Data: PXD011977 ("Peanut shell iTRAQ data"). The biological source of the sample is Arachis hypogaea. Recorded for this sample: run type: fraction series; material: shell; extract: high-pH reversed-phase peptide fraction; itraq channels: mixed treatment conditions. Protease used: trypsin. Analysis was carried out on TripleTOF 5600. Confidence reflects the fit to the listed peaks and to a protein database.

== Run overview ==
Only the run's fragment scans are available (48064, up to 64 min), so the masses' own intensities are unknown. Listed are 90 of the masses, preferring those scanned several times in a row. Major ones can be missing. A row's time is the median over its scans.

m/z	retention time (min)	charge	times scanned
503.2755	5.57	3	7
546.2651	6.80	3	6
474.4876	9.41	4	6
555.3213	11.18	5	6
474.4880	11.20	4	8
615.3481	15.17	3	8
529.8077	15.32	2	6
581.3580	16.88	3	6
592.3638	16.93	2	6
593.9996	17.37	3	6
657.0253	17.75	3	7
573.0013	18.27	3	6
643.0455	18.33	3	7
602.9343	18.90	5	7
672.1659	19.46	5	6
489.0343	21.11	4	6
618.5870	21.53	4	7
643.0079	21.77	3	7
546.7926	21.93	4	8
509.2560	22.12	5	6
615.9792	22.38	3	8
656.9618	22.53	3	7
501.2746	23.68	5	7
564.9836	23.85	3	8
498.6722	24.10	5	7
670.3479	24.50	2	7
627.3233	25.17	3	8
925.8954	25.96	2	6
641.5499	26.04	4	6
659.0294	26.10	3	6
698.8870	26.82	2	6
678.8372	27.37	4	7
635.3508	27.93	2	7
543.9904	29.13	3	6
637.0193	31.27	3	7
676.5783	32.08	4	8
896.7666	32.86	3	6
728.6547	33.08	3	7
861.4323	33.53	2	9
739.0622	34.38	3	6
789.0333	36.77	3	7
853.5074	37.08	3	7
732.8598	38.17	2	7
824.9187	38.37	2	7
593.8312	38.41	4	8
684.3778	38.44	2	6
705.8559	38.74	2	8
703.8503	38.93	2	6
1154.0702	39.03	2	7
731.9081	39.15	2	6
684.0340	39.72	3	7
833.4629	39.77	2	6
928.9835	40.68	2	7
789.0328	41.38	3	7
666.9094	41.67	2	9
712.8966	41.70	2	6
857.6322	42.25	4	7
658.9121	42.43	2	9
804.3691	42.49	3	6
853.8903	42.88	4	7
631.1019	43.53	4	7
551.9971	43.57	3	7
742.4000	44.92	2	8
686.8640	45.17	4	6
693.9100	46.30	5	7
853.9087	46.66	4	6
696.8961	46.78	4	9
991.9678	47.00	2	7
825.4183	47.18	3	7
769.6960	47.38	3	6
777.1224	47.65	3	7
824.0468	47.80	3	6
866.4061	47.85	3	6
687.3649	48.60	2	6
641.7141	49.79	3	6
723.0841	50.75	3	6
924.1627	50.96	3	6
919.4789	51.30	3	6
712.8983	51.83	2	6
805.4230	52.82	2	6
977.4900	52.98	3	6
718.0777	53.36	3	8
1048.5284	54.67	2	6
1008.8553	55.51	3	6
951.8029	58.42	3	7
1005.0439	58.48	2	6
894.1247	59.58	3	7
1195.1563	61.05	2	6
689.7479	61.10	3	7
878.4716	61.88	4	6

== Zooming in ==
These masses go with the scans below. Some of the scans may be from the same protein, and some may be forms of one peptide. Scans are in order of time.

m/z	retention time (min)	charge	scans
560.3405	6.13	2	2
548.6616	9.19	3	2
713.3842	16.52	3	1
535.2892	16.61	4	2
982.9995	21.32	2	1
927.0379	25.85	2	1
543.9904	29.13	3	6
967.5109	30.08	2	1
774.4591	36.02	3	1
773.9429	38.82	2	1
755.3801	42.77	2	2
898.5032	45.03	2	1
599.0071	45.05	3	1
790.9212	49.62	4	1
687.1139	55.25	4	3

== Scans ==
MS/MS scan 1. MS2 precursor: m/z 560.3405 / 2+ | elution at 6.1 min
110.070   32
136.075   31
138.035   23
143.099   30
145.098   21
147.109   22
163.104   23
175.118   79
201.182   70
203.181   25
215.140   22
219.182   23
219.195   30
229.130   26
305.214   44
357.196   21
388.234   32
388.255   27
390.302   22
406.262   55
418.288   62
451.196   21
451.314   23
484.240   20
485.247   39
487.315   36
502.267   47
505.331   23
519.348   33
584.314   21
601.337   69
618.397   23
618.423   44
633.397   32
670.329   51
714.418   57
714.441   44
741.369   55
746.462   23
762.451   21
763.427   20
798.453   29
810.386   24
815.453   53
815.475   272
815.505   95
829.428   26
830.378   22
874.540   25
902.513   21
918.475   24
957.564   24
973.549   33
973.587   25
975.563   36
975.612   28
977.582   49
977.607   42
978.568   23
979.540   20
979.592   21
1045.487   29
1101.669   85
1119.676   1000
Annotation:
| m/z | ion |
|---|---|
| 175.118 | y1 |
| 502.267 | y4 |
| 601.337 | y5 |
| 714.418 | y6 |
| 406.262 | b1 |
| 519.348 | b2 |
| 618.423 | b3 |
| 746.462 | b4 |
| 874.540 | b5 |
| 229.130 | y2-NH3 |
| 485.247 | y4-NH3 |
| 584.314 | y5-NH3 |
| 1119.676 | parent |
| 305.214 | tag ion |
Best match: (+304.21)-TLVQQAR - firm, 99%
From: Proteasome subunit alpha type (Ahy_A01g004655, A0A445ANY1)

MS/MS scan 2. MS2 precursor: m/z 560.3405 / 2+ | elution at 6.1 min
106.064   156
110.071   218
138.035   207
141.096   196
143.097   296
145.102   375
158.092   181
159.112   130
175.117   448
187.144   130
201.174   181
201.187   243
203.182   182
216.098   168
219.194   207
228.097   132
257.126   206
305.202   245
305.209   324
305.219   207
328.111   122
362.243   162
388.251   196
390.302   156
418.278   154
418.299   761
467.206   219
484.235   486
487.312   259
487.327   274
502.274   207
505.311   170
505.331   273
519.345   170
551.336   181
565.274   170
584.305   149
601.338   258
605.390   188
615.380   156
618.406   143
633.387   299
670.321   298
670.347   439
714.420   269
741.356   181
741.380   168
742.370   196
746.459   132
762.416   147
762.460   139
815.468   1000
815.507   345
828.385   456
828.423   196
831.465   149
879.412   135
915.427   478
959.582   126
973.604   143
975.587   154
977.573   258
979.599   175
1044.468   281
Same precursor as scan 1 and at about the same time. The peaks in common include that scan's b2, b4, y1, y4, y5 and y6.
Annotation:
| m/z | ion |
|---|---|
| 175.117 | y1 |
| 502.274 | y4 |
| 601.338 | y5 |
| 714.420 | y6 |
| 519.345 | b2 |
| 618.406 | b3 |
| 746.459 | b4 |
| 158.092 | y1-NH3 |
| 584.305 | y5-NH3 |
| 551.336 | parent-H2O++ |
| 305.209 | tag ion |
Best match: (+304.21)-TLVQQAR - good, 90%
From: Proteasome subunit alpha type (Ahy_A01g004655, A0A445ANY1)

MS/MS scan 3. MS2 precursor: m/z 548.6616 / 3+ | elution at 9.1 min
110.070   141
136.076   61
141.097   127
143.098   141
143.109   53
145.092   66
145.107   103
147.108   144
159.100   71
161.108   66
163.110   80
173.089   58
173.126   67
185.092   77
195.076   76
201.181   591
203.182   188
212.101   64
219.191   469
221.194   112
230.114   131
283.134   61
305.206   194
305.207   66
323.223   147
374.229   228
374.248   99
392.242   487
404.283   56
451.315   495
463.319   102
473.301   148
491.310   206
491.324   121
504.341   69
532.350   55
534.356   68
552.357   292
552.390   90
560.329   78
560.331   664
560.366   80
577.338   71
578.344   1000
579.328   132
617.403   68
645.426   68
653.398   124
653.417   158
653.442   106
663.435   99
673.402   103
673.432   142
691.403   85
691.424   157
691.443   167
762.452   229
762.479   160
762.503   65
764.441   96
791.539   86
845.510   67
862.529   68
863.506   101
Annotation:
| m/z | ion |
|---|---|
| 451.315 | y1 |
| 552.357 | y2 |
| 653.417 | y3 |
| 577.338 | y8++ |
| 392.242 | b1 |
| 491.310 | b2 |
| 578.344 | b3 |
| 691.424 | b4 |
| 762.452 | b5 |
| 863.506 | b6 |
| 534.356 | y2-H2O |
| 764.441 | y4-NH3 |
| 473.301 | b2-H2O |
| 560.331 | b3-H2O |
| 673.402 | b4-H2O |
| 845.510 | b6-H2O |
| 463.319 | a2 |
| 663.435 | a4 |
| 173.089 | int. AT |
| 212.101 | int. TQ-H2O |
| 230.114 | int. TQ |
Best match: (+304.21)-SVSIATQTTK(+304.21) - firm, 99%
From: CCR4-NOT transcription complex subunit (Ahy_A02g009473, A0A445EHC9)

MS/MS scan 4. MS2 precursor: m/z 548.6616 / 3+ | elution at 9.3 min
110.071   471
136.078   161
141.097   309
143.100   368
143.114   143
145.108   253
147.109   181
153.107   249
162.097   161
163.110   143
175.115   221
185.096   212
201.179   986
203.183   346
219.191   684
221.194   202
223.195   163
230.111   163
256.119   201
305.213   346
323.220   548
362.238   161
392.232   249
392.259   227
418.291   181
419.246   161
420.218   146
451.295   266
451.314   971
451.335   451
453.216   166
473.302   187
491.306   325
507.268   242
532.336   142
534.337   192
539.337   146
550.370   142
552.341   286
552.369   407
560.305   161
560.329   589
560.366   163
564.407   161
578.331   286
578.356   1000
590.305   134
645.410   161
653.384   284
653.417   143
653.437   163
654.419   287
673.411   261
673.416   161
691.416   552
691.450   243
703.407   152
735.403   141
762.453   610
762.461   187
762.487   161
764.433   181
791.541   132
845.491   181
Same precursor as scan 3 and at about the same time. The peaks in common include that scan's b2, b3, b4, b5, y1, y2 and y3.
Annotation:
| m/z | ion |
|---|---|
| 451.314 | y1 |
| 552.369 | y2 |
| 653.417 | y3 |
| 491.306 | b2 |
| 578.356 | b3 |
| 691.416 | b4 |
| 762.461 | b5 |
| 764.433 | y4-NH3 |
| 473.302 | b2-H2O |
| 560.329 | b3-H2O |
| 673.416 | b4-H2O |
| 845.491 | b6-H2O |
| 305.213 | tag ion |
Best match: (+304.21)-SVSIATQTTK(+304.21) - firm, 99%
From: CCR4-NOT transcription complex subunit (Ahy_A02g009473, A0A445EHC9)

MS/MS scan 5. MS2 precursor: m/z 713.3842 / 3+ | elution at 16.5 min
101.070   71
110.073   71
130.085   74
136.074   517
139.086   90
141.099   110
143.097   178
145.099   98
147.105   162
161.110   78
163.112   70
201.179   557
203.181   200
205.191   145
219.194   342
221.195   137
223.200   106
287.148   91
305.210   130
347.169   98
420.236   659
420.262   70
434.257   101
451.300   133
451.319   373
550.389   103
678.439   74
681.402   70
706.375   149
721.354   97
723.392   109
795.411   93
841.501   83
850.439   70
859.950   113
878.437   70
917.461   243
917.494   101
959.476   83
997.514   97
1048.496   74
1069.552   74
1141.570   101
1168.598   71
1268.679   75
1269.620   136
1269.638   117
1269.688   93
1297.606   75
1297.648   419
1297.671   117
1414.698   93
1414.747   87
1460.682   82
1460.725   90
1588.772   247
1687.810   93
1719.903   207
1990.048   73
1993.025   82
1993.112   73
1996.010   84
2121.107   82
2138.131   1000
Annotation:
| m/z | ion |
|---|---|
| 451.319 | y1 |
| 550.389 | y2 |
| 678.439 | y3 |
| 841.501 | y4 |
| 859.950 | y12++ |
| 420.236 | b1 |
| 723.392 | b3 |
| 1168.598 | b8 |
| 1297.648 | b9 |
| 1460.725 | b10 |
| 1588.772 | b11 |
| 1687.810 | b12 |
| 706.375 | b3-NH3 |
| 917.494 | b6-NH3 |
| 1269.638 | a9 |
| 2138.131 | parent |
| 101.070 | immonium Q |
| 136.074 | immonium Y |
| 305.210 | tag ion |
Best match: (+304.21)-DFRPGGYAEYQVK(+304.21) - firm, 99%
From: Uncharacterized protein (Ahy_B03g062348, A0A444ZTV1)

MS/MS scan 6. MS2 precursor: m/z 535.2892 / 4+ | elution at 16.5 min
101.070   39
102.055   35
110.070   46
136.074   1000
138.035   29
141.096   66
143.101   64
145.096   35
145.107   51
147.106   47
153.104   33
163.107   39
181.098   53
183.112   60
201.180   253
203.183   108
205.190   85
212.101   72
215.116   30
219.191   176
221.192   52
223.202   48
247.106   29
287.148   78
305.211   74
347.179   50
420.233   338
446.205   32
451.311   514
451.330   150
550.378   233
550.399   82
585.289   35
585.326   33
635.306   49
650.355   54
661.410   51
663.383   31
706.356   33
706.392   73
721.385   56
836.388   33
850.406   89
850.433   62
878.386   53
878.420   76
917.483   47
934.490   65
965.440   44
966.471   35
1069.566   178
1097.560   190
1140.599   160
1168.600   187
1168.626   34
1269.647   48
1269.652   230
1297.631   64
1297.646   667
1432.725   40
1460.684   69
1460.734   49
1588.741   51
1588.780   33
The same neutral mass as scan 5, in a different charge state and at about the same time. Recurring here: that scan's b1, b8, b9, b10, b11, y1 and y2.
Annotation:
| m/z | ion |
|---|---|
| 451.311 | y1 |
| 550.378 | y2 |
| 420.233 | b1 |
| 934.490 | b6 |
| 1097.560 | b7 |
| 1168.600 | b8 |
| 1297.646 | b9 |
| 1460.734 | b10 |
| 1588.780 | b11 |
| 661.410 | y3-NH3 |
| 706.392 | b3-NH3 |
| 917.483 | b6-NH3 |
| 1140.599 | a8 |
| 1269.647 | a9 |
| 1069.566 | parent++ |
| 212.101 | int. PGG |
| 101.070 | immonium Q |
| 102.055 | immonium E |
| 136.074 | immonium Y |
| 305.211 | tag ion |
Best match: (+304.21)-DFRPGGYAEYQVK(+304.21) - firm, 99%
From: Uncharacterized protein (Ahy_B03g062348, A0A444ZTV1)

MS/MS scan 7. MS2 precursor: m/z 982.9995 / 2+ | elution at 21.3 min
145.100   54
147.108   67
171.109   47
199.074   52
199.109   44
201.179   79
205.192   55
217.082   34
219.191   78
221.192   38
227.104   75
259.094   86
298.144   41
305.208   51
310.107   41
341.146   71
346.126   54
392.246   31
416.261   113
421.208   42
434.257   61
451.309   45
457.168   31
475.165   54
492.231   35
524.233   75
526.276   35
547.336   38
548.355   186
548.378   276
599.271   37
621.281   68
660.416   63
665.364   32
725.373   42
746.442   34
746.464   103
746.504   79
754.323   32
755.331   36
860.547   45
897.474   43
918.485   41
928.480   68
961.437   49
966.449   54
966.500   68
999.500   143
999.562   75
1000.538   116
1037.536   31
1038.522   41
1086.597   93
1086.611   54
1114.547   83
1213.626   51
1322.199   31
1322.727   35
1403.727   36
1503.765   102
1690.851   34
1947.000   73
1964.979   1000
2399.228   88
Annotation:
| m/z | ion |
|---|---|
| 416.261 | y4 |
| 928.480 | y10 |
| 1114.547 | y12 |
| 1213.626 | y13 |
| 392.246 | b1 |
| 665.364 | b3 |
| 966.500 | b6 |
| 1037.536 | b7 |
Best match: (+304.21)-SSWSVDAPVSGGDIGAR - good, 90%
From: Uncharacterized protein (Ahy_B03g062348, A0A444ZTV1)

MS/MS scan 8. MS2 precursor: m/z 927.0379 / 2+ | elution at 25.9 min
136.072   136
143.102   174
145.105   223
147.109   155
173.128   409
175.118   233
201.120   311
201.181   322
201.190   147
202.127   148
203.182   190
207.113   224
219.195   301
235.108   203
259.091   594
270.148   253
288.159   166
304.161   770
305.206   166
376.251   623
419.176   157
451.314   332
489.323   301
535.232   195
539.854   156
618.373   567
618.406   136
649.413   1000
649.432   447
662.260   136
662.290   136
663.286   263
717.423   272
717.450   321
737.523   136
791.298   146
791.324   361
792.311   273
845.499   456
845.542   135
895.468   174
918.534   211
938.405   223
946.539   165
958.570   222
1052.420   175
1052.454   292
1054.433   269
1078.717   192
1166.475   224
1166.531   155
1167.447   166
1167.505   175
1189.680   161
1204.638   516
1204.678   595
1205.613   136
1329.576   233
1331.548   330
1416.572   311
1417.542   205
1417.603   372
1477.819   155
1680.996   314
Annotation:
| m/z | ion |
|---|---|
| 451.314 | y1 |
| 649.413 | y3 |
| 895.468 | y5 |
| 1477.819 | y10 |
| 376.251 | b1 |
| 489.323 | b2 |
| 618.373 | b3 |
| 717.450 | b4 |
| 845.499 | b5 |
| 958.570 | b6 |
| 1204.638 | b8 |
| 918.534 | parent-NH3++ |
Best match: (+304.21)-ALEVQIMDPTK(+304.21) - firm, 99%
From: Synaptotagmin-2 (Ahy_A06g026212, A0A445CJT8)

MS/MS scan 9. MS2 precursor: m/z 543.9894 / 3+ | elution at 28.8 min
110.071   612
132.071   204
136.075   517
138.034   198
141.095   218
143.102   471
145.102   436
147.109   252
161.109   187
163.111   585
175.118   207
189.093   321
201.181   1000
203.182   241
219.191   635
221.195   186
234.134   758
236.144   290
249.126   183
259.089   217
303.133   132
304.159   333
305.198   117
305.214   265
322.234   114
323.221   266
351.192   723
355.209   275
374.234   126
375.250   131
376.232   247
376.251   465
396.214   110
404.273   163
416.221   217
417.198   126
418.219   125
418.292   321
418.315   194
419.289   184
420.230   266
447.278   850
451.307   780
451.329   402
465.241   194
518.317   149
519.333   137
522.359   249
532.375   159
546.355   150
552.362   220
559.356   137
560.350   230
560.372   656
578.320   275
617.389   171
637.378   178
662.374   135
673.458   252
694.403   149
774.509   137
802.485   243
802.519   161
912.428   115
Annotation:
| m/z | ion |
|---|---|
| 552.362 | y2 |
| 376.251 | b1 |
| 447.278 | b2 |
| 560.372 | b3 |
| 673.458 | b4 |
| 802.485 | b5 |
| 419.289 | a2 |
| 532.375 | a3 |
| 305.214 | tag ion |
Best match: (+304.21)-AAILEFETK(+304.21) - good, 95%
From: Uncharacterized protein (Ahy_A08g037716, A0A445BRQ1)

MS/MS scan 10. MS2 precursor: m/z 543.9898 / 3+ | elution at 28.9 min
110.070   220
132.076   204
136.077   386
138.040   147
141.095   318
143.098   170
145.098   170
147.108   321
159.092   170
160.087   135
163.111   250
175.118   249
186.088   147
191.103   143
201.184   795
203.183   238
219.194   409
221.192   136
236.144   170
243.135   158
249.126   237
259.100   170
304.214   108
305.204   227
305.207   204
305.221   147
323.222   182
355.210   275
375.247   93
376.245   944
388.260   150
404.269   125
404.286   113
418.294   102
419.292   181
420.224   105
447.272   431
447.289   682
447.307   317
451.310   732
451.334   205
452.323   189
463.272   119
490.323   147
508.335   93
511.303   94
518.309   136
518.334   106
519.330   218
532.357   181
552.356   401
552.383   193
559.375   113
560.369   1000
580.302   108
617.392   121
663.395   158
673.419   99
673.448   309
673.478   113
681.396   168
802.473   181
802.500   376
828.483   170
Same precursor as scan 9 and at about the same time. The peaks in common include that scan's b1, b2, b3, b4, b5 and y2.
Annotation:
| m/z | ion |
|---|---|
| 451.310 | y1 |
| 552.356 | y2 |
| 681.396 | y3 |
| 828.483 | y4 |
| 376.245 | b1 |
| 447.289 | b2 |
| 560.369 | b3 |
| 673.448 | b4 |
| 802.500 | b5 |
| 663.395 | y3-H2O |
| 419.292 | a2 |
| 305.207 | tag ion |
Best match: (+304.21)-AAILEFETK(+304.21) - firm, 99%
From: Uncharacterized protein (Ahy_A08g037716, A0A445BRQ1)

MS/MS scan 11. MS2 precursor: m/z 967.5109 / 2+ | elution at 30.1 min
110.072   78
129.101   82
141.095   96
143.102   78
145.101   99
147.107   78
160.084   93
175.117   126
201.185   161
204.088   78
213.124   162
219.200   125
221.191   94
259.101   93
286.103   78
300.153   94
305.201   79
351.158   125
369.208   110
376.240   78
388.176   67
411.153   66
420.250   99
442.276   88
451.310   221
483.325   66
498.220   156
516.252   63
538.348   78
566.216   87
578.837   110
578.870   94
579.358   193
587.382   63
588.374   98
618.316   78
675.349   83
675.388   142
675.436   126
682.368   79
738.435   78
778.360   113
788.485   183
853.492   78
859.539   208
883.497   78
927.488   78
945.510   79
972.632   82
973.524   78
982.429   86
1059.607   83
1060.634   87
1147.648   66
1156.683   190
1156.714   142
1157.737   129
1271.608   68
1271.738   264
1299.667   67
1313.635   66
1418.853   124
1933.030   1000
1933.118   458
Annotation:
| m/z | ion |
|---|---|
| 451.310 | y1 |
| 588.374 | y2 |
| 788.485 | y4 |
| 859.539 | y5 |
| 972.632 | y6 |
| 1156.714 | y8 |
| 1271.738 | y9 |
| 213.124 | b2 |
| 300.153 | b3 |
| 498.220 | b5-H2O |
| 110.072 | immonium H |
Best match: (+42.01)-AVSSEFDPSLALSHK(+304.21) - firm, 99%
From: Uncharacterized protein (Ahy_A08g037716, A0A445BRQ1)

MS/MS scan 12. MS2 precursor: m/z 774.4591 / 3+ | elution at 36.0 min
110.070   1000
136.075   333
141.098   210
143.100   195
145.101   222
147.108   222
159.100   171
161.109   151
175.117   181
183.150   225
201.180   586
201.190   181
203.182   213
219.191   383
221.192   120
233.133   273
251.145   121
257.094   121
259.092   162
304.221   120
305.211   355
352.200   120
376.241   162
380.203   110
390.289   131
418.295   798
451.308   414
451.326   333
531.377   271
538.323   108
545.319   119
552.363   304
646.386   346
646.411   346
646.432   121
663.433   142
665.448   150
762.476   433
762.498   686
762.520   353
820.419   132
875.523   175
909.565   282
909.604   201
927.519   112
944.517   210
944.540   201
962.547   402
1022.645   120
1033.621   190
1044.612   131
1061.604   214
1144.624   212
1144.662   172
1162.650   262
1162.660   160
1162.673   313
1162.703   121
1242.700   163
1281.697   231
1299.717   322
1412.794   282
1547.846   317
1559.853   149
Annotation:
| m/z | ion |
|---|---|
| 552.363 | y2 |
| 665.448 | y3 |
| 762.498 | y4 |
| 909.565 | y5 |
| 1022.645 | y6 |
| 418.295 | b1 |
| 531.377 | b2 |
| 646.411 | b3 |
| 875.523 | b5 |
| 962.547 | b6 |
| 1061.604 | b7 |
| 1162.660 | b8 |
| 1299.717 | b9 |
| 1412.794 | b10 |
| 1559.853 | b11 |
| 944.540 | b6-H2O |
| 1144.662 | b8-H2O |
| 1281.697 | b9-H2O |
| 927.519 | b14-NH3++ |
| 1033.621 | a7 |
| 110.070 | immonium H |
| 305.211 | tag ion |
Best match: (+304.21)-LLDQTSVTHLFPITK(+304.21) - firm, 99%
From: Proteasome subunit alpha type (Ahy_A01g004655, A0A445ANY1)

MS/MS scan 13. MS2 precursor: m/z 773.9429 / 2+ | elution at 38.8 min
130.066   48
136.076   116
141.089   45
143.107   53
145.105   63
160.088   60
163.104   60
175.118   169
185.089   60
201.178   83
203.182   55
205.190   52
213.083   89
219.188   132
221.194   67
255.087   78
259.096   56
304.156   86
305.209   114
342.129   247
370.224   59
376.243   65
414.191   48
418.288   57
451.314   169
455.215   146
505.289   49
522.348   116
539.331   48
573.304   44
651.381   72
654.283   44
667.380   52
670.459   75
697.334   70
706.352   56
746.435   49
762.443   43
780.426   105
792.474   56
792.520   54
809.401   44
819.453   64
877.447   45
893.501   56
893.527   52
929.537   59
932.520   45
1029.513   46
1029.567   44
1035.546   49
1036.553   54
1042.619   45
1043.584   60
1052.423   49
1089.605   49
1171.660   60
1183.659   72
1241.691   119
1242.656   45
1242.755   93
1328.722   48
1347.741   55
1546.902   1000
Annotation: no ion series assigned
Best match: unidentified

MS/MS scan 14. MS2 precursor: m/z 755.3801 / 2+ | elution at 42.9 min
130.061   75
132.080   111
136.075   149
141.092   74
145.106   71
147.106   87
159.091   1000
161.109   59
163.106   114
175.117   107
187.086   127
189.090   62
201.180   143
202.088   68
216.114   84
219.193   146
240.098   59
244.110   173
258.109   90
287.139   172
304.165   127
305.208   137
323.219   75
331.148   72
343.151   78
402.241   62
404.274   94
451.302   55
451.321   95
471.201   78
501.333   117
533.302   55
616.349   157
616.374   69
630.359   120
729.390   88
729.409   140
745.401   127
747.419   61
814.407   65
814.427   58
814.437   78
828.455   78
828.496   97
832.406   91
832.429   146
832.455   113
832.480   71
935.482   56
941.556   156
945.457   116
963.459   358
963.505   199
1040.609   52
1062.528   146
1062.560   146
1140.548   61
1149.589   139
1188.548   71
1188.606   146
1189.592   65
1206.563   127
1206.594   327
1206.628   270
Annotation:
| m/z | ion |
|---|---|
| 304.165 | y2 |
| 501.333 | b2 |
| 616.349 | b3 |
| 745.401 | b4 |
| 832.429 | b5 |
| 963.459 | b6 |
| 1062.560 | b7 |
| 1149.589 | b8 |
| 1206.594 | b9 |
| 814.427 | b5-H2O |
| 945.457 | b6-H2O |
| 1188.606 | b9-H2O |
| 935.482 | a6 |
| 159.091 | immonium W |
Best match: (+304.21)-PVDESMVSGWV - firm, 99%
From: CCR4-NOT transcription complex subunit (Ahy_A02g009473, A0A445EHC9)

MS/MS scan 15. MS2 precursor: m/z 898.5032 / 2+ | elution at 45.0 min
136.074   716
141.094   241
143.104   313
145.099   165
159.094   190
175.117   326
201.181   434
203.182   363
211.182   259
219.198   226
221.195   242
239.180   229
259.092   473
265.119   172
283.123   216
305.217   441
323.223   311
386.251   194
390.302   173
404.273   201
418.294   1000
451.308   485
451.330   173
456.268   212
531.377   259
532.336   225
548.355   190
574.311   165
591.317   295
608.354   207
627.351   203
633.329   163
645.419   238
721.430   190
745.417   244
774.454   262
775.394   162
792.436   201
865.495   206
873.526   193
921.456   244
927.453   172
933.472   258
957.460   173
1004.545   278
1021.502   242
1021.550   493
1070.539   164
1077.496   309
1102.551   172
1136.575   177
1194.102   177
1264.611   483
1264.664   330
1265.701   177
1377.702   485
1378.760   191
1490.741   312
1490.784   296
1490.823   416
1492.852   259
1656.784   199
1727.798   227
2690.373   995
Annotation:
| m/z | ion |
|---|---|
| 175.117 | y1 |
| 591.317 | y5 |
| 1021.550 | y9 |
| 1136.575 | y10 |
| 1264.611 | y12 |
| 1377.702 | y13 |
| 418.294 | b1 |
| 531.377 | b2 |
| 774.454 | b5 |
| 873.526 | b6 |
| 1004.545 | b7 |
| 390.302 | a1 |
| 136.074 | immonium Y |
Best match: (+304.21)-LLGADVMSIPGVYR via the M+1 peak - firm, 99%
From: Synaptotagmin-2 (Ahy_A06g026212, A0A445CJT8)

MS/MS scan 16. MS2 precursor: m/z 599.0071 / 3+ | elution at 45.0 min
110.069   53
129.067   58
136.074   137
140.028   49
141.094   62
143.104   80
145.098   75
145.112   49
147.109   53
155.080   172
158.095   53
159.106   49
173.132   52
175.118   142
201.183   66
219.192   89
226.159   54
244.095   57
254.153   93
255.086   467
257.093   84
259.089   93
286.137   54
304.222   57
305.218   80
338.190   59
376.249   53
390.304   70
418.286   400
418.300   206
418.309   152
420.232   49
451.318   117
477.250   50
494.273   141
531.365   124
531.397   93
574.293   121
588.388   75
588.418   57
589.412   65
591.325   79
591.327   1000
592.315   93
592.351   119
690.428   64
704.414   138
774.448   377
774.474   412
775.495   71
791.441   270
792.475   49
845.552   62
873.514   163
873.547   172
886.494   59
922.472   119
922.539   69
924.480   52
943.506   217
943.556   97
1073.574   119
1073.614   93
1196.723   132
Annotation:
| m/z | ion |
|---|---|
| 175.118 | y1 |
| 494.273 | y4 |
| 591.325 | y5 |
| 704.414 | y6 |
| 791.441 | y7 |
| 922.472 | y8 |
| 418.300 | b1 |
| 774.474 | b5 |
| 873.547 | b6 |
| 158.095 | y1-NH3 |
| 420.232 | y3-NH3 |
| 477.250 | y4-NH3 |
| 574.293 | y5-NH3 |
| 1073.614 | b8-H2O |
| 390.304 | a1 |
| 244.095 | int. GAD |
| 136.074 | immonium Y |
Best match: (+304.21)-LLGADVMSIPGVYR - firm, 99%
From: Synaptotagmin-2 (Ahy_A06g026212, A0A445CJT8)

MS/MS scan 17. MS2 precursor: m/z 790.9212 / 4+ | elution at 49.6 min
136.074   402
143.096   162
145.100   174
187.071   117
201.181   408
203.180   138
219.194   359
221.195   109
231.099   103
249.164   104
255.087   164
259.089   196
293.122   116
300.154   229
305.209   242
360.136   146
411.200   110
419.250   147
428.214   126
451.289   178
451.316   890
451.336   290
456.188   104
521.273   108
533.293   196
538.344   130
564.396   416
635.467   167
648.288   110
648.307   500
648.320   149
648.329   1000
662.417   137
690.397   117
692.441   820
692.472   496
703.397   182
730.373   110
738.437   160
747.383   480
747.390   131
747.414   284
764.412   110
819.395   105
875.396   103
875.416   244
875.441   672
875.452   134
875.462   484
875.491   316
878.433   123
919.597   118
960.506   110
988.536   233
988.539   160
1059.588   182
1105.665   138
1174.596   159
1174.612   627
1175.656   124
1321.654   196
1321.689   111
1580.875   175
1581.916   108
Annotation:
| m/z | ion |
|---|---|
| 451.316 | y1 |
| 564.396 | y2 |
| 692.472 | y4 |
| 919.597 | y6 |
| 1105.665 | y8 |
| 419.250 | b1 |
| 533.293 | b2 |
| 648.329 | b3 |
| 747.390 | b4 |
| 875.452 | b5 |
| 988.536 | b6 |
| 1059.588 | b7 |
| 1174.596 | b8 |
| 1321.654 | b9 |
| 747.414 | y11-NH3++ |
| 730.373 | b4-NH3 |
| 300.154 | int. LAD |
| 360.136 | int. ETE |
| 428.214 | int. QLAD |
| 136.074 | immonium Y |
| 305.209 | tag ion |
Best match: (+304.21)-NNDVQLADFVETEYLGEQVGAIK(+304.21) - firm, 99%
From: Ferritin (Ahy_B07g088053, A0A444YDN1)

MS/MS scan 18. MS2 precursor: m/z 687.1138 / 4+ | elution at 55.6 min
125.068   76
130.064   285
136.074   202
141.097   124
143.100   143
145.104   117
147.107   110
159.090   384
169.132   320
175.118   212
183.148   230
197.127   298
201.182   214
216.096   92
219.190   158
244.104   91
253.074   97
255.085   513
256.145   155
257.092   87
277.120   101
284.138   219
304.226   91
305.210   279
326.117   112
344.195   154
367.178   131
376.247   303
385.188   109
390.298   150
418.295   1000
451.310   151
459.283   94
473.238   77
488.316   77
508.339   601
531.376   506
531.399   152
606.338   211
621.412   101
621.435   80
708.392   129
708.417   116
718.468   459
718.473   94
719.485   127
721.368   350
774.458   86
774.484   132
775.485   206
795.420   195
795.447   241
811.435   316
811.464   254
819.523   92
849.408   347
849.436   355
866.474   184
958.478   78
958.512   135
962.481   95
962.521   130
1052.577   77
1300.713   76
Annotation:
| m/z | ion |
|---|---|
| 175.118 | y1 |
| 488.316 | y4 |
| 708.392 | y6 |
| 795.447 | y7 |
| 866.474 | y8 |
| 1052.577 | y10 |
| 1300.713 | y12 |
| 376.247 | b1 |
| 606.338 | b3 |
| 721.368 | b4 |
| 849.436 | b5 |
| 962.521 | b6 |
| 459.283 | b2-H2O |
| 216.096 | int. ASG |
| 367.178 | int. TPW-H2O |
| 385.188 | int. TPW |
| 136.074 | immonium Y |
| 159.090 | immonium W |
Best match: (+304.21)-ATEDQLVTPWTFSVASGYSLLR - firm, 99%
From: Malic enzyme (Ahy_A03g014492, A0A445DXU1)

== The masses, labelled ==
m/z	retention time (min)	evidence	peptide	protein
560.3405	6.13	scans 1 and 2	(+304.21)-TLVQQAR	Proteasome subunit alpha type (A0A445ANY1)
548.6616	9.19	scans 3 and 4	(+304.21)-SVSIATQTTK(+304.21)	CCR4-NOT transcription complex subunit (A0A445EHC9)
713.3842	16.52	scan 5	(+304.21)-DFRPGGYAEYQVK(+304.21)	Uncharacterized protein (A0A444ZTV1)
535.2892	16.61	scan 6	(+304.21)-DFRPGGYAEYQVK(+304.21)	Uncharacterized protein (A0A444ZTV1)
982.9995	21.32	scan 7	(+304.21)-SSWSVDAPVSGGDIGAR	Uncharacterized protein (A0A444ZTV1)
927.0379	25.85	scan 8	(+304.21)-ALEVQIMDPTK(+304.21)	Synaptotagmin-2 (A0A445CJT8)
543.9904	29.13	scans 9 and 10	(+304.21)-AAILEFETK(+304.21)	Uncharacterized protein (A0A445BRQ1)
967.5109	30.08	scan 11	(+42.01)-AVSSEFDPSLALSHK(+304.21)	Uncharacterized protein (A0A445BRQ1)
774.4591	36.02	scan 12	(+304.21)-LLDQTSVTHLFPITK(+304.21)	Proteasome subunit alpha type (A0A445ANY1)
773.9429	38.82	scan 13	unknown	-
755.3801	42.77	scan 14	(+304.21)-PVDESMVSGWV	CCR4-NOT transcription complex subunit (A0A445EHC9)
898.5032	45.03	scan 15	(+304.21)-LLGADVMSIPGVYR via the M+1 peak	Synaptotagmin-2 (A0A445CJT8)
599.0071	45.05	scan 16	(+304.21)-LLGADVMSIPGVYR	Synaptotagmin-2 (A0A445CJT8)
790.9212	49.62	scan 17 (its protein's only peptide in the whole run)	(+304.21)-NNDVQLADFVETEYLGEQVGAIK(+304.21)	Ferritin (A0A444YDN1) (rests on one peptide)
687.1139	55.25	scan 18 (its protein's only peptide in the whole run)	(+304.21)-ATEDQLVTPWTFSVASGYSLLR	Malic enzyme (A0A445DXU1) (rests on one peptide)

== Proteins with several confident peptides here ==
- Scans 1, 2 and 12: 2 peptides of Proteasome subunit alpha type (Ahy_A01g004655, A0A445ANY1). These scans cover residues 60-74 and 89-95 of its 246 residues.
- Scans 3, 4 and 14: 2 peptides of CCR4-NOT transcription complex subunit (Ahy_A02g009473, A0A445EHC9). These scans cover residues 1347-1356 and 2401-2411 of its 2411 residues.
- Scans 5, 6 and 7: 2 peptides of Uncharacterized protein (Ahy_B03g062348, A0A444ZTV1). These scans cover residues 128-144 and 241-253 of its 309 residues.
- Scans 8, 15 and 16: 2 peptides of Synaptotagmin-2 (Ahy_A06g026212, A0A445CJT8). These scans cover residues 211-224 and 243-253 of its 538 residues.
- Scans 9, 10 and 11: 2 peptides of Uncharacterized protein (Ahy_A08g037716, A0A445BRQ1). These scans cover residues 2-16 and 120-128 of its 333 residues.